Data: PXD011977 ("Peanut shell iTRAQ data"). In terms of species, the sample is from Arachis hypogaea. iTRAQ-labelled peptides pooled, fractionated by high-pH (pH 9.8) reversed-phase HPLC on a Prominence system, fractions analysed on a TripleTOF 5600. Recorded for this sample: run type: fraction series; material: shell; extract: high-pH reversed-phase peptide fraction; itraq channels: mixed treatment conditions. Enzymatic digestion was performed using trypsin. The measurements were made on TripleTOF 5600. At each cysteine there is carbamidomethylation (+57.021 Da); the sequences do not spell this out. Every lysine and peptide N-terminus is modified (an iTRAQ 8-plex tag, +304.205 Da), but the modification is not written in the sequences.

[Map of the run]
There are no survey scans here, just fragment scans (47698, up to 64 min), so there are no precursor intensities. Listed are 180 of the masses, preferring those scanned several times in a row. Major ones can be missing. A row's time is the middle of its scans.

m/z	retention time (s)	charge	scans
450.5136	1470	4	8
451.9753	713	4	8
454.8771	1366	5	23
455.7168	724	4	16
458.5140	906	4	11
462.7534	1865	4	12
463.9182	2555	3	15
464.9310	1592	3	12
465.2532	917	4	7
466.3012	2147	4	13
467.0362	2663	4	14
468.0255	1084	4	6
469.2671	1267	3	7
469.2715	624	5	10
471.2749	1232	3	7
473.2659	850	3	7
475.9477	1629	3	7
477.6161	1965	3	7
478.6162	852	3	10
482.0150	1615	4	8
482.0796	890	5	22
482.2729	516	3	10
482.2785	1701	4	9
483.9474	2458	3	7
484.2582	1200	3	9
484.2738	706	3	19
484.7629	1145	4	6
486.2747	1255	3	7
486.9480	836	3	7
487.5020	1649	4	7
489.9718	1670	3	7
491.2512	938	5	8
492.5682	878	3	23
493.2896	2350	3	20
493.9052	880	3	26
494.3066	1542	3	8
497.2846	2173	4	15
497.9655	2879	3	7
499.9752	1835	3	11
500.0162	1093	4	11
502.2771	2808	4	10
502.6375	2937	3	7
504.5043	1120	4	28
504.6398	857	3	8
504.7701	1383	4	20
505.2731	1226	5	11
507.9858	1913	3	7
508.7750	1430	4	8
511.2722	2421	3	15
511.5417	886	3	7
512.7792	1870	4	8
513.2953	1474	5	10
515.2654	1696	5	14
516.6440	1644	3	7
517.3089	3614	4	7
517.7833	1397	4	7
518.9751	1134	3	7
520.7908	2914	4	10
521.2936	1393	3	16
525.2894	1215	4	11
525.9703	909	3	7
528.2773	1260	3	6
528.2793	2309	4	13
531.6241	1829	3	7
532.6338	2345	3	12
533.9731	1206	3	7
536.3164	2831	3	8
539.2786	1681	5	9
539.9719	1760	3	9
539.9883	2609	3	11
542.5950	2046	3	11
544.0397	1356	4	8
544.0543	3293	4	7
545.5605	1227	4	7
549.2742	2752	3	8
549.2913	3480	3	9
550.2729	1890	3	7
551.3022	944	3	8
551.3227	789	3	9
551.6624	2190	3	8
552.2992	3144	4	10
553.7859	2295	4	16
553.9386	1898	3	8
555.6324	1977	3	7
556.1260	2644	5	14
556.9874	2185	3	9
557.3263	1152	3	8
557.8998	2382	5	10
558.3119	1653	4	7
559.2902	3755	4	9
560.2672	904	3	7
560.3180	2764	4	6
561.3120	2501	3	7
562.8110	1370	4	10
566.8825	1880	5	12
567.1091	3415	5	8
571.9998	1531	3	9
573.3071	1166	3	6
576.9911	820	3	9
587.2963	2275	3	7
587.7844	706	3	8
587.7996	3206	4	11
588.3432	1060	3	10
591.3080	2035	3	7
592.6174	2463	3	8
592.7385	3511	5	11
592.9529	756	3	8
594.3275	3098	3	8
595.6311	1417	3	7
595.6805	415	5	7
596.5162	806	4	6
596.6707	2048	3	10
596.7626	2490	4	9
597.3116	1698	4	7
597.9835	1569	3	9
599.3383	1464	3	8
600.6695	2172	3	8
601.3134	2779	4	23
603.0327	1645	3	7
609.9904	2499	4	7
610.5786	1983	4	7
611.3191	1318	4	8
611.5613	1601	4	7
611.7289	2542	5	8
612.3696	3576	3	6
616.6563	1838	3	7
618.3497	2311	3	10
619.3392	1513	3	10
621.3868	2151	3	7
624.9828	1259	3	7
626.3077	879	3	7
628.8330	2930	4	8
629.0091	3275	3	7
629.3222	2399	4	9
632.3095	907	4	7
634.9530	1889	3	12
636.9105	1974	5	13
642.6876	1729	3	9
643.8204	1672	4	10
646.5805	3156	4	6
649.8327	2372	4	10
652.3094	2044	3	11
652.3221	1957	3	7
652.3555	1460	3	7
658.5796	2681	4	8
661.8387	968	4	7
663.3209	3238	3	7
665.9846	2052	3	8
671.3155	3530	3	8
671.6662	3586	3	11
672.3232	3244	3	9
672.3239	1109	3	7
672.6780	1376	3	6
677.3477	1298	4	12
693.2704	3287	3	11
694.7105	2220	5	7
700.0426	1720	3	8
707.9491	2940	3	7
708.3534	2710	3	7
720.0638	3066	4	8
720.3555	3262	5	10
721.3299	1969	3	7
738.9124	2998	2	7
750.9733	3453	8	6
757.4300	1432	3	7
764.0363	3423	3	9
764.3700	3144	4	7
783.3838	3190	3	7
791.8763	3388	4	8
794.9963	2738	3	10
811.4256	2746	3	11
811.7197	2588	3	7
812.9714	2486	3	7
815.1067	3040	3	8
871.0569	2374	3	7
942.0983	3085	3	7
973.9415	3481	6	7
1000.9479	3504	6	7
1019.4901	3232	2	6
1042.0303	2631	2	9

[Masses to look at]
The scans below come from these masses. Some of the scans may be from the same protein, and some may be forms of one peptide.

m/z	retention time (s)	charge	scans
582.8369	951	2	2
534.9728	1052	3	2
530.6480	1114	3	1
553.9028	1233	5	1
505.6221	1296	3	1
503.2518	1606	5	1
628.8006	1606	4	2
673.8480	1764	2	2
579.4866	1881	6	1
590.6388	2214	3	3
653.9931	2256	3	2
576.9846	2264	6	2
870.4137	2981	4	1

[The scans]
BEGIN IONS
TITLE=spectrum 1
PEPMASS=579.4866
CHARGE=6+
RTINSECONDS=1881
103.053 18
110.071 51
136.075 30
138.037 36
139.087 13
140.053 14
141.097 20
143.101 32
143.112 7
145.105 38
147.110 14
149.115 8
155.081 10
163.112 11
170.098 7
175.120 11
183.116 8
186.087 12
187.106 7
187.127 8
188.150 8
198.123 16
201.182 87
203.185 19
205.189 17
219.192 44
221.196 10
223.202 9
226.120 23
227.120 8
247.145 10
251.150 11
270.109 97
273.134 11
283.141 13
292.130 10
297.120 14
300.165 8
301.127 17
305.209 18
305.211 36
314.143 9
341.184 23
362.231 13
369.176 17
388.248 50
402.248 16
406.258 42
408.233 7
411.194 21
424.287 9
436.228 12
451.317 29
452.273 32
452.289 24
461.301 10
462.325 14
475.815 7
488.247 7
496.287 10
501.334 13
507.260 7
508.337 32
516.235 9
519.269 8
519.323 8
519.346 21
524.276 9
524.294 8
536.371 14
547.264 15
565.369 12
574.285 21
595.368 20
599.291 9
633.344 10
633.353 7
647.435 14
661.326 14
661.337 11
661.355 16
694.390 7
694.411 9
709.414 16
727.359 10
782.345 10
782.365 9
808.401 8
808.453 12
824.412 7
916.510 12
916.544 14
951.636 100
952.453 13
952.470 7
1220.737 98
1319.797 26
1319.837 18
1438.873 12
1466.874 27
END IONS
Explained peaks: y1 +K (451.317), y2 +G (508.337), y3 +S (595.368), y4 +N (709.414), b1 +T (406.258), b2 +L (519.346), b3 +K (951.636), b6 +PGD (1220.737), b7 +V (1319.797), b8 +F (1466.874), b2-H2O (501.334), a8 (1438.873), internal PGD (270.109), internal PQG (283.141), internal QGQ (314.143), internal PGDV (369.176), internal PQGQ (411.194), internal GQLH (436.228), internal PGDVF (516.235), internal PQGQL (524.276), internal PQGQLH (661.337), H immonium (110.071), Y immonium (136.075), intact tag (305.211)
Peptide call: TLKPGDVFVFPQGQLHYQVNSGK (99%)
From: Germin-like protein (Ahy_A09g045604, A0A445BMQ6)

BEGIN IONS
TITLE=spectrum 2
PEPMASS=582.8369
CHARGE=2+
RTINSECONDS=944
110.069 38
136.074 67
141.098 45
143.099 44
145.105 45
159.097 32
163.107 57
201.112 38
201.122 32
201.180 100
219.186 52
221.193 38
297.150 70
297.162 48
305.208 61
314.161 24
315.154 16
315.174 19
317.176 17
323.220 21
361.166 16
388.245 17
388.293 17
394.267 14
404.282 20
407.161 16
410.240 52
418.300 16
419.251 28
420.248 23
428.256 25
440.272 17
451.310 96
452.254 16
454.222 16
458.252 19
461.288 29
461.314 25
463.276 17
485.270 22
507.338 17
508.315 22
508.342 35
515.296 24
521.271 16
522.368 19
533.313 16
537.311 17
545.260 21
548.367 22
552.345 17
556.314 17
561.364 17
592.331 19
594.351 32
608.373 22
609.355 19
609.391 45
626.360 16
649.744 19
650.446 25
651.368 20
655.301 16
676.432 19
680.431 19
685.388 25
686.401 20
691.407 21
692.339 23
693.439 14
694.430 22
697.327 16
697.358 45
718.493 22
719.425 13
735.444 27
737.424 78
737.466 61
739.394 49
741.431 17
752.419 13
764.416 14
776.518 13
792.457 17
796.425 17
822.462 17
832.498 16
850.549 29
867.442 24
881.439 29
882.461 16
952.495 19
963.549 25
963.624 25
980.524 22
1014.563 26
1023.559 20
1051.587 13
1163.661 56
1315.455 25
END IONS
Explained peaks: no ion series assigned
Peptide call: unidentified

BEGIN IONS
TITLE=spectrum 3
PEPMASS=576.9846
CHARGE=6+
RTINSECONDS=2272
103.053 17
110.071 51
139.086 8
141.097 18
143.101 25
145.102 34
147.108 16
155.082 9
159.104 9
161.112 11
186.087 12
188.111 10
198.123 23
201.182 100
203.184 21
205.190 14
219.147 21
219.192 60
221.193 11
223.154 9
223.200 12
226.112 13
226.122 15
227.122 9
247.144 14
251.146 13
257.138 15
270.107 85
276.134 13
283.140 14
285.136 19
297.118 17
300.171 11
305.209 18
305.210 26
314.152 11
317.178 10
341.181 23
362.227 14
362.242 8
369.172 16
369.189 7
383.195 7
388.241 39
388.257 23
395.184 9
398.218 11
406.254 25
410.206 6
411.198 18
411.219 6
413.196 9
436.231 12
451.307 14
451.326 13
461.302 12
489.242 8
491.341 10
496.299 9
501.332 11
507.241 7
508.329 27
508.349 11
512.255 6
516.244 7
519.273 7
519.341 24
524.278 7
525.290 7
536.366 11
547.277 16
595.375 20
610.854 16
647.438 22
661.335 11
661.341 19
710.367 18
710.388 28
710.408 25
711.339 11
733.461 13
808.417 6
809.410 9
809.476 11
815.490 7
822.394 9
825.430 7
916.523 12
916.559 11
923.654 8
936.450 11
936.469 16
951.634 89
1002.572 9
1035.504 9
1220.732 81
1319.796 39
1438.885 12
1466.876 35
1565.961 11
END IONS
Explained peaks: y1 +K (451.326), y2 +G (508.349), y3 +S (595.375), y4 +N(+0.98) (710.408), y5 +V (809.476), b1 +T (406.254), b2 +L (519.341), b3 +K (951.634), b6 +PGD (1220.732), b6^2+ (610.854), b7 +V (1319.796), b8 +F (1466.876), b9 +V (1565.961), b19^3+ (916.523), b2-H2O (501.332), a2 (491.341), a3 (923.654), a8 (1438.885), internal PGD (270.107), internal PQG (283.140), internal PGDV (369.172), internal LHF (398.218), internal PQGQ (411.198), internal HFQ (413.196), internal GQLH (436.231), internal HFQV (512.255), internal PGDVF (516.244), internal PQGQL (524.278), internal PQGQLH (661.341), H immonium (110.071), intact tag (305.210)
Peptide call: TLKPGDVFVFPQGQLHFQVN(+0.98)SGK (95%)
From: a variant or close relative of Germin-like protein (Ahy_A09g045604, A0A445BMQ6)

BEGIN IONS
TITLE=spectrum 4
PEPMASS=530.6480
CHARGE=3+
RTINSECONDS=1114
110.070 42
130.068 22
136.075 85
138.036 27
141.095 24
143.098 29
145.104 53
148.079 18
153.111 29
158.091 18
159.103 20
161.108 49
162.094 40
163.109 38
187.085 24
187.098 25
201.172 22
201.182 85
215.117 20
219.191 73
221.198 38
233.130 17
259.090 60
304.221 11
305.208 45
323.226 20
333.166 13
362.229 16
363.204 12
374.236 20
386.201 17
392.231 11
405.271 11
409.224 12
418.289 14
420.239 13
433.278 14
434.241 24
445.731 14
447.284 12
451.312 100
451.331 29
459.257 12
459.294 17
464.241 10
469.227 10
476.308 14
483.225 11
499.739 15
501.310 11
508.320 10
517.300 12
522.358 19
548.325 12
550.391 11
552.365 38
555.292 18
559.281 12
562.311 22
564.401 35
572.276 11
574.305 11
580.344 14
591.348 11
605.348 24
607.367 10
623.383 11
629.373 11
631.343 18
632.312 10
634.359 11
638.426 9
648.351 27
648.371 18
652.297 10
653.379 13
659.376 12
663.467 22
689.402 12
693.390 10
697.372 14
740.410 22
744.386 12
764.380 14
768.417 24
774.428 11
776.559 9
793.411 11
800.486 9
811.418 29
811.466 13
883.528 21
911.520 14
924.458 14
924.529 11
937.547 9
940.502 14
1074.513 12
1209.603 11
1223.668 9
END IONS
Explained peaks: no ion series assigned
Peptide call: not identified

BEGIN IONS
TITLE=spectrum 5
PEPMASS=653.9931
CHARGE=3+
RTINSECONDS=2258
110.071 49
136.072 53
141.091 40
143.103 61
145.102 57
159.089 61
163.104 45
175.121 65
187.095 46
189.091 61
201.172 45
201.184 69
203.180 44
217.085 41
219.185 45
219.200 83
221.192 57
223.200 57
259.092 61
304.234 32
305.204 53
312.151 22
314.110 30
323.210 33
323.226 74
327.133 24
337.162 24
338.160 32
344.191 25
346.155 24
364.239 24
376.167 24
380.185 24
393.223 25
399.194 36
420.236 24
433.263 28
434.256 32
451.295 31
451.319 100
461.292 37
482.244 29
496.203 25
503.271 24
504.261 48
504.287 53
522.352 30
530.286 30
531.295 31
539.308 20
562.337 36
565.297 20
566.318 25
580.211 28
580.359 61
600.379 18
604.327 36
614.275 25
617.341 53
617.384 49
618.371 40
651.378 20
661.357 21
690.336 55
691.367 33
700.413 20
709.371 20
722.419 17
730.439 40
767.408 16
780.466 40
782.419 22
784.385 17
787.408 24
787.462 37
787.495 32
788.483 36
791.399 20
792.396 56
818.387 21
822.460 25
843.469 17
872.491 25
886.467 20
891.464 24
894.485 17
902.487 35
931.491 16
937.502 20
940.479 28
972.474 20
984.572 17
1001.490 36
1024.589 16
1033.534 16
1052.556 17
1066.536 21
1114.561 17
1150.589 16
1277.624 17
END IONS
Explained peaks: y1 +R (175.121), y4 +SEI (504.287), y5 +I (617.341), y6 +I (730.439), y7 +G (787.462), y8 +D (902.487), y10 +FT (1150.589), b1 +E (434.256), b4 +STS (709.371), y12-NH3^2+ (661.357), b2-H2O (503.271), b3-H2O (604.327), b4-H2O (691.367), b5-H2O (792.396)
Peptide call: ESTSTFTDGIISEIR (99%)
From: alpha-amylase (Ahy_B03g062616, A0A444ZUQ8)

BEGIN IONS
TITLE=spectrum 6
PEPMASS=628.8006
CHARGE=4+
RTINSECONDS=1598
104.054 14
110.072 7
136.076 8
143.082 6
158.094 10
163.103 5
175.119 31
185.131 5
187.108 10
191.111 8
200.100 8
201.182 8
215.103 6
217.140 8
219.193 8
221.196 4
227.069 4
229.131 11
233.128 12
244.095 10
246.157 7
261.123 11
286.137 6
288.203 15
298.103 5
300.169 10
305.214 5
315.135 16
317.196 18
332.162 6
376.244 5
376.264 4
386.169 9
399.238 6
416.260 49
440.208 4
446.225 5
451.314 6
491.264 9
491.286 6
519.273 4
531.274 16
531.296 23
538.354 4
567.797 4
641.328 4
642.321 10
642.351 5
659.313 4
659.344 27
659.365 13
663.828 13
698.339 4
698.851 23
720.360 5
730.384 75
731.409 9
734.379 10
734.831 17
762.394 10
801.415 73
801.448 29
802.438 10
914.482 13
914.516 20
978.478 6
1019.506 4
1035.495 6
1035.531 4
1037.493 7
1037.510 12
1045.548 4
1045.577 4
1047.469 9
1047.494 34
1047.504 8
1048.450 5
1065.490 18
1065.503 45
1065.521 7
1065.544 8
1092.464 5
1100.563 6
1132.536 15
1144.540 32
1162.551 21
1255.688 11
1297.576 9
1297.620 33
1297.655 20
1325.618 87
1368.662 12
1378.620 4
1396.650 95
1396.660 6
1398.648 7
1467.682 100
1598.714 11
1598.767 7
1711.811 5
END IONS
Explained peaks: y1 +R (175.119), y2 +A (246.157), y3 +A (317.196), y4 +V (416.260), y5 +D (531.296), y6 +Q (659.344), y7 +A (730.384), y8 +A (801.415), y9 +L (914.516), y10 +M (1045.548), b1 +A (376.244), b2 +D (491.286), b4 +RD (762.394), b5^2+ +E (446.225), b6 +S (978.478), b7 +S (1065.503), b8 +P (1162.551), b9 +Y (1325.618), b10 +A (1396.660), b10^2+ (698.851), b11 +A (1467.682), b11^2+ (734.379), b12 +M (1598.767), b13 +L (1711.811), y1-NH3 (158.094), y2-NH3 (229.131), y3-NH3 (300.169), y4-NH3 (399.238), y6-H2O (641.328), y6-NH3 (642.321), b7-H2O (1047.504), b7-NH3 (1048.450), b8-H2O (1144.540), b10-H2O (1378.620), a7 (1037.510), a9 (1297.620), a10 (1368.662), internal AA (143.082), internal LA (185.131), internal DV-CO (187.108), internal AQ (200.100), internal DV (215.103), internal PY-CO (233.128), internal QD (244.095), internal PY (261.123), internal DVA (286.137), internal AQD (315.135), internal PYA (332.162), internal AAQD (386.169), M immonium (104.054), Y immonium (136.076), intact tag (305.214)
Peptide call: ADRDESSPYAAMLAAQDVAAR (99%)
From: 40S ribosomal protein S14 (Ahy_A03g010432, A0A444YJM4)

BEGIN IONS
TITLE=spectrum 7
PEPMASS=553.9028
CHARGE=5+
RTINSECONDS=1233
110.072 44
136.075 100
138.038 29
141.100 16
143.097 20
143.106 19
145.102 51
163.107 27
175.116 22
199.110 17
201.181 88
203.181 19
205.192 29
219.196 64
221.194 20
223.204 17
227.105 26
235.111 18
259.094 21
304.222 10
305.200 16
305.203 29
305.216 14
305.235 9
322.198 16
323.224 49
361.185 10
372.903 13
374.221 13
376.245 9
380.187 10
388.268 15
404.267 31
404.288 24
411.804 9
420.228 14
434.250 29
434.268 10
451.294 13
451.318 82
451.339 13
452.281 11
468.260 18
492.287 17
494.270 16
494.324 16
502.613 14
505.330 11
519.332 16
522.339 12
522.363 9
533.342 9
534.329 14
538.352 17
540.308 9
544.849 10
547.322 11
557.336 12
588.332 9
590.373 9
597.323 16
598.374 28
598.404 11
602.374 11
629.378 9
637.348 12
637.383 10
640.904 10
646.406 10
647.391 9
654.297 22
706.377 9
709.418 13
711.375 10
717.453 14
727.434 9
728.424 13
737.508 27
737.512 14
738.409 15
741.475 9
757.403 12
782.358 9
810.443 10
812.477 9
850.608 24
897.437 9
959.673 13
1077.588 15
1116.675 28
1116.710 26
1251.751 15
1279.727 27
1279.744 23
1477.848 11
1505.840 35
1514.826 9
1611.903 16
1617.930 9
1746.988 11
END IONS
Explained peaks: y1 +K (451.318), y2 +F (598.374), y3 +E (727.434), b1 +K (737.512), b2 +I (850.608), b3^2+ +H (494.324), b4 +E (1116.710), b4^3+ (372.903), b5 +Y (1279.744), b7 +PE (1505.840), b7^3+ (502.613), b8^3+ +L (540.308), b9 +Q (1746.988), b10^3+ +Y (637.348), y3-H2O (709.418), y4-NH3^2+ (420.228), a3 (959.673), a5 (1251.751), a7 (1477.848), internal IHE (380.187), H immonium (110.072), Y immonium (136.075)
Peptide call: KIHEYPELQYEEFK (99%)
From: a variant or close relative of Peptidase M20 dimerisation domain-containing protein (Ahy_B09g095086, A0A444XDA0)

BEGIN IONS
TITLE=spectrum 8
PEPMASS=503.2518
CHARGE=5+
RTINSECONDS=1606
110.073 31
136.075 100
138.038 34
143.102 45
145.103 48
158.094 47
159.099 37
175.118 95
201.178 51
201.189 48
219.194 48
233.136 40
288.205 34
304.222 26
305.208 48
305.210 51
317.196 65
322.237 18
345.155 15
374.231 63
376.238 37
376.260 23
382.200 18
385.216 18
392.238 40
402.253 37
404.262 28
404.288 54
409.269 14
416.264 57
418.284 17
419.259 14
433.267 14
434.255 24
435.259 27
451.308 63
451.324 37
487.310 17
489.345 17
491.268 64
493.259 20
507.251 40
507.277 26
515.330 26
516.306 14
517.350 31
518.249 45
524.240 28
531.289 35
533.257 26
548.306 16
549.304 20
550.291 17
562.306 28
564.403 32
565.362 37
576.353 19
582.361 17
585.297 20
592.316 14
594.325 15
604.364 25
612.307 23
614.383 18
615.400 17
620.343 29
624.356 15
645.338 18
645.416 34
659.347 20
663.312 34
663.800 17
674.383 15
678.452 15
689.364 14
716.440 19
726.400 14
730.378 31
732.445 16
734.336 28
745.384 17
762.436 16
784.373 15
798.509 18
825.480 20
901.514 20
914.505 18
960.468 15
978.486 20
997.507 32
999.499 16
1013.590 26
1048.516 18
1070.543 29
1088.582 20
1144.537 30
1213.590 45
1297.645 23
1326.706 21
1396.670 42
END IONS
Same neutral mass as scan 6, at another charge and at about the same time. The peaks in common include scan 6's b10, y1, y3, y4, y5, y6, y7 and y9.
Explained peaks: y1 +R (175.118), y3 +AA (317.196), y3^2+ (159.099), y4 +V (416.264), y5 +D (531.289), y6 +Q (659.347), y7 +A (730.378), y9 +LA (914.505), y12^2+ +AAM (594.325), b1 +A (376.260), b2 +D (491.268), b6 (978.486), b7^2+ +S (533.257), b9^2+ +PY (663.312), b10 +A (1396.670), b11^2+ +A (734.336), y1-NH3 (158.094), y8-NH3 (784.373), y11-NH3^2+ (550.291), y12-H2O^2+ (585.297), b4-NH3 (745.384), b6-H2O (960.468), b7-NH3 (1048.516), b7-H2O^2+ (524.240), b8-H2O (1144.537), Y immonium (136.075), intact tag (305.210)
Peptide call: ADRDESSPYAAMLAAQDVAAR (99%)
From: 40S ribosomal protein S14 (Ahy_A03g010432, A0A444YJM4)

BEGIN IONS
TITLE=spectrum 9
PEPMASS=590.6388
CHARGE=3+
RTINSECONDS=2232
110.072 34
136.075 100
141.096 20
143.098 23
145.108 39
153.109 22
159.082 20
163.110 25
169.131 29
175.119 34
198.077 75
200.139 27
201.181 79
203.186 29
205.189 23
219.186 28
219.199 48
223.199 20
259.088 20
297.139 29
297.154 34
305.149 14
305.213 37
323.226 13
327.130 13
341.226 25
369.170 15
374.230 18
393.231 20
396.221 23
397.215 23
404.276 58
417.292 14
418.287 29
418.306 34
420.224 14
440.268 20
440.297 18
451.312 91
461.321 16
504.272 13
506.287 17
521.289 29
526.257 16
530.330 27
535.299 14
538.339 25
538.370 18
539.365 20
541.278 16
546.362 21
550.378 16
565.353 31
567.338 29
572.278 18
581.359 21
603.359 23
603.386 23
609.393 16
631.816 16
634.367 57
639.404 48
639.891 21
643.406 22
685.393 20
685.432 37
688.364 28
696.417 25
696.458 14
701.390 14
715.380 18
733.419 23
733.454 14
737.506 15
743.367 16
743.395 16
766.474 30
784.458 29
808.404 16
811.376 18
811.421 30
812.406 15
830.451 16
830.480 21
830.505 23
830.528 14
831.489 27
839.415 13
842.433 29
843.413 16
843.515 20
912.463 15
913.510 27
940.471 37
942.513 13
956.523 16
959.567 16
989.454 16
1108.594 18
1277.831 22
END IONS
Explained peaks: y1 +R (175.119), y3 +AF (393.231), y4 +Q (521.289), y5 +L (634.367), y6 +V (733.419), y7 +P (830.480), y8 +E (959.567), b1 +V (404.276), b2 +Y (567.338), b4 +ED (811.421), b5 +E (940.471), y2-NH3 (305.149), y4-NH3 (504.272), y8-NH3 (942.513), a2 (539.365), a5 (912.463), Y immonium (136.075), intact tag (305.213)
Peptide call: VYEDEPVLQAFR (99%)
From: CBS domain-containing protein (Ahy_B08g089001, A0A444XWI4)

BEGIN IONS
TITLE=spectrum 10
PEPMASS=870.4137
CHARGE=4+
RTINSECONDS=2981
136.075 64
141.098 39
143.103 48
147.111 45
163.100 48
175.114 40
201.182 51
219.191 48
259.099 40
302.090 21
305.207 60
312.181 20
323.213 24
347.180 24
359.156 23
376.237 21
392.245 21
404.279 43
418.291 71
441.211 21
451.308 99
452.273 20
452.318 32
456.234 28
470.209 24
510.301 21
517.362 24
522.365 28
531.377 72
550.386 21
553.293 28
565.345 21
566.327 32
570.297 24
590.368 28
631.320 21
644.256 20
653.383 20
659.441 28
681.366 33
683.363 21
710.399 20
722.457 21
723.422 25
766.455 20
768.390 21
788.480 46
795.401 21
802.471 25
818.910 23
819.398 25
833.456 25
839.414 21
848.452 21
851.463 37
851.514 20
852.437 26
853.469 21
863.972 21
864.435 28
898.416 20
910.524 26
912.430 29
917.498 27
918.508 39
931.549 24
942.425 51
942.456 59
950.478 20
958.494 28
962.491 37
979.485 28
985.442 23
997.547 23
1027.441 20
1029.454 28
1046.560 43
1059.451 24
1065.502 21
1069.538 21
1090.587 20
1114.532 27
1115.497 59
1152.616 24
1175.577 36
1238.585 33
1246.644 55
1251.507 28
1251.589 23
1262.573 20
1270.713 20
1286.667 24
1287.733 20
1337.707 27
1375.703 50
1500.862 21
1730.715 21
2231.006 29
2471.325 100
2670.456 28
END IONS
Explained peaks: y1 +R (175.114), y2 +H (312.181), y3 +E (441.211), y5^2+ +EF (359.156), y7 +PQ (942.456), y9 +GD (1114.532), y10 +H (1251.589), y16^2+ (985.442), y18^2+ +LM(+15.99) (1115.497), b1 +L (418.291), b2 +L (531.377), b3 +Q (659.441), b4 +E (788.480), b5 +E (917.498), b6 +E (1046.560), b7 +E (1175.577), b8 +A (1246.644), y4-H2O (570.297), intact tag (305.207), b5 M+1 (918.508)
Peptide call: LLQEEEEALM(+15.99)LQQFMAHGDPQEFEHR with an M+3 precursor (75%) / LLQEEEEALMLQQFM(+15.99)AHGDPQEFEHR with an M+3 precursor (20%)
Localization is not certain.
From: Transglutaminase-like domain-containing protein (Ahy_A06g027504, A0A445CNW0)

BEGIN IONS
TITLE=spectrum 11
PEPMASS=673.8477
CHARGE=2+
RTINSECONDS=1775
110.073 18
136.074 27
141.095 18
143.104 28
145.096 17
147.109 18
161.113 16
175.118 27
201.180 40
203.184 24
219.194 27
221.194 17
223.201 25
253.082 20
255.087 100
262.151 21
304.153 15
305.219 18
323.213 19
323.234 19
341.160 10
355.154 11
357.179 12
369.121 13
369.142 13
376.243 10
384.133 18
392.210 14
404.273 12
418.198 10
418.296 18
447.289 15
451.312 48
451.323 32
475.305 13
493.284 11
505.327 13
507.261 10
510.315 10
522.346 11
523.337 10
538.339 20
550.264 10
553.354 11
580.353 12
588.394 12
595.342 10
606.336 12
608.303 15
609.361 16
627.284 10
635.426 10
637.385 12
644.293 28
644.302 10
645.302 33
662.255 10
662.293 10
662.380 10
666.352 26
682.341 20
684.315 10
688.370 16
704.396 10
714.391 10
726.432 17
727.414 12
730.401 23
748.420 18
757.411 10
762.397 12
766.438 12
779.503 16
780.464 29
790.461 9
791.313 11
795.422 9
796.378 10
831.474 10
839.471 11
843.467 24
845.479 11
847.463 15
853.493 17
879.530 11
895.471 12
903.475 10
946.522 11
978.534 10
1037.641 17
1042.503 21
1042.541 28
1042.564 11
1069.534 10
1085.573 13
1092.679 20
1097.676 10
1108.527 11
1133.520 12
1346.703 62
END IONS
Explained peaks: y1 +R (175.118), y2 +S (262.151), y6 (796.378), y7 +V (895.471), b3 +FVY (714.391), b4 +E (843.467), b6 +IE (1085.573), a2 (523.337), parent (1346.703), Y immonium (136.074)
Peptide call: FVYEIESR (90%)
From: PB1-like domain-containing protein (Ahy_A08g040669, A0A445BZZ4)

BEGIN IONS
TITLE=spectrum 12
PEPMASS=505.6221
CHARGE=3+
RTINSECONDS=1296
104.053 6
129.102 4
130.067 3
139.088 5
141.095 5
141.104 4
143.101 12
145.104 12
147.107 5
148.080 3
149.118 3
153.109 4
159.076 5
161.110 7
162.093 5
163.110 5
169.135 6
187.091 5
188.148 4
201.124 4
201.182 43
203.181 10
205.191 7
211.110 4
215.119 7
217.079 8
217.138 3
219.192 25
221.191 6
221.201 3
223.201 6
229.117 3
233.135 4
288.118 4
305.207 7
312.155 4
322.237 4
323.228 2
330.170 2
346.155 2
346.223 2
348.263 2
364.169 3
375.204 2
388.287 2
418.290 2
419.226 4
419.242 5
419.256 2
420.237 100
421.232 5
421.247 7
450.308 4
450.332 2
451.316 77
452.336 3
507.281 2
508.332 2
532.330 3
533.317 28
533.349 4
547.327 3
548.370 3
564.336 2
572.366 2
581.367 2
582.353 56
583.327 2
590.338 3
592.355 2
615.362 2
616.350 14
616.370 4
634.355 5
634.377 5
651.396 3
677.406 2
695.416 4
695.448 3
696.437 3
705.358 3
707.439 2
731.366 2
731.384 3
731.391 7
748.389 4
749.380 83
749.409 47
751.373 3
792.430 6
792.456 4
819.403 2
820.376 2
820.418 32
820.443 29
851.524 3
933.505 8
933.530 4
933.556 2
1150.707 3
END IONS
Explained peaks: y1 +K (451.316), y2 +M (582.353), y3 +L (695.448), b1 +D (420.237), b2 +L (533.317), b3 +T (634.377), b4 +D (749.409), b5 +A (820.443), b6 +L (933.530), b3-H2O (616.370), b4-H2O (731.391), a5 (792.456), internal TD (217.079), internal TDA (288.118), internal LTD-H2O (312.155), internal LTD (330.170), M immonium (104.053), b1 M+1 (421.247)
Peptide call: DLTDALMK (99%)
From: a variant or close relative of Actin (Ahy_A10g048551, A0A445B5F8)

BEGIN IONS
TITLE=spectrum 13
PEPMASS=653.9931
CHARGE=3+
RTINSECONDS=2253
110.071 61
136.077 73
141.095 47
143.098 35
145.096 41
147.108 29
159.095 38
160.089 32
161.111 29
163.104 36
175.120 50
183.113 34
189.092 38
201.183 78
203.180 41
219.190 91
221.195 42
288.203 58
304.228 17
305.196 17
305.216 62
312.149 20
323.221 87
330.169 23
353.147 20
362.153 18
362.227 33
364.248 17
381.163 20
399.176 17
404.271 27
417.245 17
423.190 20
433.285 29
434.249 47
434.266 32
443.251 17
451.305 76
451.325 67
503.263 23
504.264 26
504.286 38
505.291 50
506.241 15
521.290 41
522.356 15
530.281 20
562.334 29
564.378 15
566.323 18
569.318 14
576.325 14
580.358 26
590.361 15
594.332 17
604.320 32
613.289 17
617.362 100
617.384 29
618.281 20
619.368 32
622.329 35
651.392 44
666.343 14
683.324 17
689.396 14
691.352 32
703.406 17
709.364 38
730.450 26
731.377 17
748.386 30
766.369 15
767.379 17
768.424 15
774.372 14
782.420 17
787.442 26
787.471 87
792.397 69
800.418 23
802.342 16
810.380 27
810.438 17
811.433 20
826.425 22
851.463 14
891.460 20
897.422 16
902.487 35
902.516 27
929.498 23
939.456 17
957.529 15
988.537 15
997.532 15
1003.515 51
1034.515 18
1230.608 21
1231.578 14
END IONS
The same precursor as scan 5 and at about the same time. Shared peaks include scan 5's b1, b4, y1, y4, y6, y7 and y8.
Explained peaks: y1 +R (175.120), y2 +I (288.203), y3 +E (417.245), y4 +S (504.286), y5 +I (617.362), y6 +I (730.450), y7 +G (787.471), y8 +D (902.487), y9 +T (1003.515), b1 +E (434.249), b2 +S (521.290), b3 +T (622.329), b4 +S (709.364), b5 +T (810.438), b9 (1230.608), y8-NH3^2+ (443.251), b2-H2O (503.263), b3-H2O (604.320), b4-H2O (691.352), b5-H2O (792.397), b6-H2O (939.456), a3 (594.332), a5 (782.420), internal ISE (330.169), intact tag (305.216)
Peptide call: ESTSTFTDGIISEIR (99%)
From: alpha-amylase (Ahy_B03g062616, A0A444ZUQ8)

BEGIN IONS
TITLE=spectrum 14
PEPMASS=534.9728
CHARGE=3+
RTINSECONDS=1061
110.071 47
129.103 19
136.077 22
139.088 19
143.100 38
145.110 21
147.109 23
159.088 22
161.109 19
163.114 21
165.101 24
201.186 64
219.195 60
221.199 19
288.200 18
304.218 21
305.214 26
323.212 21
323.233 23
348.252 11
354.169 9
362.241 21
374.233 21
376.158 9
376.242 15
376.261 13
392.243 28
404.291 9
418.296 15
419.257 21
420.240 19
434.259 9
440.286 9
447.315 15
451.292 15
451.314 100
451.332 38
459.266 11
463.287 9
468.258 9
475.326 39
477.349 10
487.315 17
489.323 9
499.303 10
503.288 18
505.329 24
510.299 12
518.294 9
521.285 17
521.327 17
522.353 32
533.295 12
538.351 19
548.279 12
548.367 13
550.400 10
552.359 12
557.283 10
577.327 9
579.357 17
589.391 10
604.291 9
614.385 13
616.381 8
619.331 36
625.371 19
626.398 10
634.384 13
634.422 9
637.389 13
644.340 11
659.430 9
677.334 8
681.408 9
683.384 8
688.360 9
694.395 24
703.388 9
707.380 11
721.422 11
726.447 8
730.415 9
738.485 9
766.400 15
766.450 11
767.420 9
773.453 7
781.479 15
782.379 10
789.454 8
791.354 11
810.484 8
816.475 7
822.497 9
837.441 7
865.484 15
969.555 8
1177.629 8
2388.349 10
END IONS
Explained peaks: y1 +K (451.314), y2 +S (538.351), y3 +S (625.371), y4 +I (738.485), y5^2+ +V (419.257), b1 +A (376.242), b3 +QD (619.331), b4 +F (766.400), b5 +V (865.484), y2-NH3 (521.327), y4-NH3 (721.422), a1 (348.252), intact tag (305.214)
Peptide call: AQDFVISSK (95%)
From: Protein SMG7 (Ahy_B07g088473, A0A444YEL6)

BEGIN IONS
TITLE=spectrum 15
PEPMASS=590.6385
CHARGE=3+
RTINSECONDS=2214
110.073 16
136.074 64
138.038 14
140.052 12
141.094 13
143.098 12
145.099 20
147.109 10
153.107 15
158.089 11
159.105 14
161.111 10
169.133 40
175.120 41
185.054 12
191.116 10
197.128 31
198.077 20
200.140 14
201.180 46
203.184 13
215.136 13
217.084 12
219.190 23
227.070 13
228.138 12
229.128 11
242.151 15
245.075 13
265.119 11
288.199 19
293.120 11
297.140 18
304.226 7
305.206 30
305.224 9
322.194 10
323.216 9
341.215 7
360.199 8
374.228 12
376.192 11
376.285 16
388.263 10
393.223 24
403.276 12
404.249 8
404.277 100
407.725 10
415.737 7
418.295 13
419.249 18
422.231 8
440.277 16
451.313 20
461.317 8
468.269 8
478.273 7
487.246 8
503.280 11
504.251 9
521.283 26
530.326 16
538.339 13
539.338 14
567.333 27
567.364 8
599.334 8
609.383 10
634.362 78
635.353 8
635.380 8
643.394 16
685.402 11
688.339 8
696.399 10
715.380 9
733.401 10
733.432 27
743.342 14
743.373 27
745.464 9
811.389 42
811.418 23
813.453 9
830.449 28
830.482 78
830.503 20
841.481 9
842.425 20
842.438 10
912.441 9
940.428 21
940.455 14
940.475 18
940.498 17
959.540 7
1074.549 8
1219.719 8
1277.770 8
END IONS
Same precursor as scan 9 and at about the same time. Recurring here: scan 9's b4, b5, y1, y3, y4, y5, y6 and y7.
Explained peaks: y1 +R (175.120), y2 +F (322.194), y3 +A (393.223), y4 +Q (521.283), y5 +L (634.362), y6 +V (733.432), y7 +P (830.482), y7^2+ (415.737), y8 +E (959.540), y9 +D (1074.549), b1 +V (404.277), b2 +Y (567.333), b3 +E (696.399), b4 +D (811.418), b5 +E (940.455), y1-NH3 (158.089), y3-NH3 (376.192), y4-NH3 (504.251), y7-NH3 (813.453), a1 (376.285), a2 (539.338), internal VLQ (341.215), Y immonium (136.074), intact tag (305.206)
Peptide call: VYEDEPVLQAFR (99%)
From: CBS domain-containing protein (Ahy_B08g089001, A0A444XWI4)

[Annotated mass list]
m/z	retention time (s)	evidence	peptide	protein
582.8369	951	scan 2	no label	-
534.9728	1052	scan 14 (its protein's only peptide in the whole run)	AQDFVISSK	Protein SMG7 (A0A444YEL6) (rests on one peptide)
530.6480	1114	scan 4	no label	-
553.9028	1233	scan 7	KIHEYPELQYEEFK	a variant or close relative of Peptidase M20 dimerisation domain-containing protein (A0A444XDA0)
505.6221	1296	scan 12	DLTDALMK	a variant or close relative of Actin (A0A445B5F8)
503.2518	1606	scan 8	ADRDESSPYAAMLAAQDVAAR	40S ribosomal protein S14 (A0A444YJM4)
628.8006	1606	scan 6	ADRDESSPYAAMLAAQDVAAR	40S ribosomal protein S14 (A0A444YJM4)
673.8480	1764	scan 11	FVYEIESR	PB1-like domain-containing protein (A0A445BZZ4)
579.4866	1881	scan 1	TLKPGDVFVFPQGQLHYQVNSGK	Germin-like protein (A0A445BMQ6)
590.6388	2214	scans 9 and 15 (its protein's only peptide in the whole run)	VYEDEPVLQAFR	CBS domain-containing protein (A0A444XWI4) (rests on one peptide)
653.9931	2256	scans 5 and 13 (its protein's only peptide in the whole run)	ESTSTFTDGIISEIR	alpha-amylase (A0A444ZUQ8) (rests on one peptide)
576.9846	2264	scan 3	TLKPGDVFVFPQGQLHFQVN(+0.98)SGK	a variant or close relative of Germin-like protein (A0A445BMQ6)
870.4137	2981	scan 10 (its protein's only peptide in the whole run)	LLQEEEEALM(+15.99)LQQFMAHGDPQEFEHR with an M+3 precursor (site uncertain)	Transglutaminase-like domain-containing protein (A0A445CNW0) (rests on one peptide)

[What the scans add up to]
- Scans 1 and 3: 2 peptides of Germin-like protein (Ahy_A09g045604, A0A445BMQ6) or of its close relatives.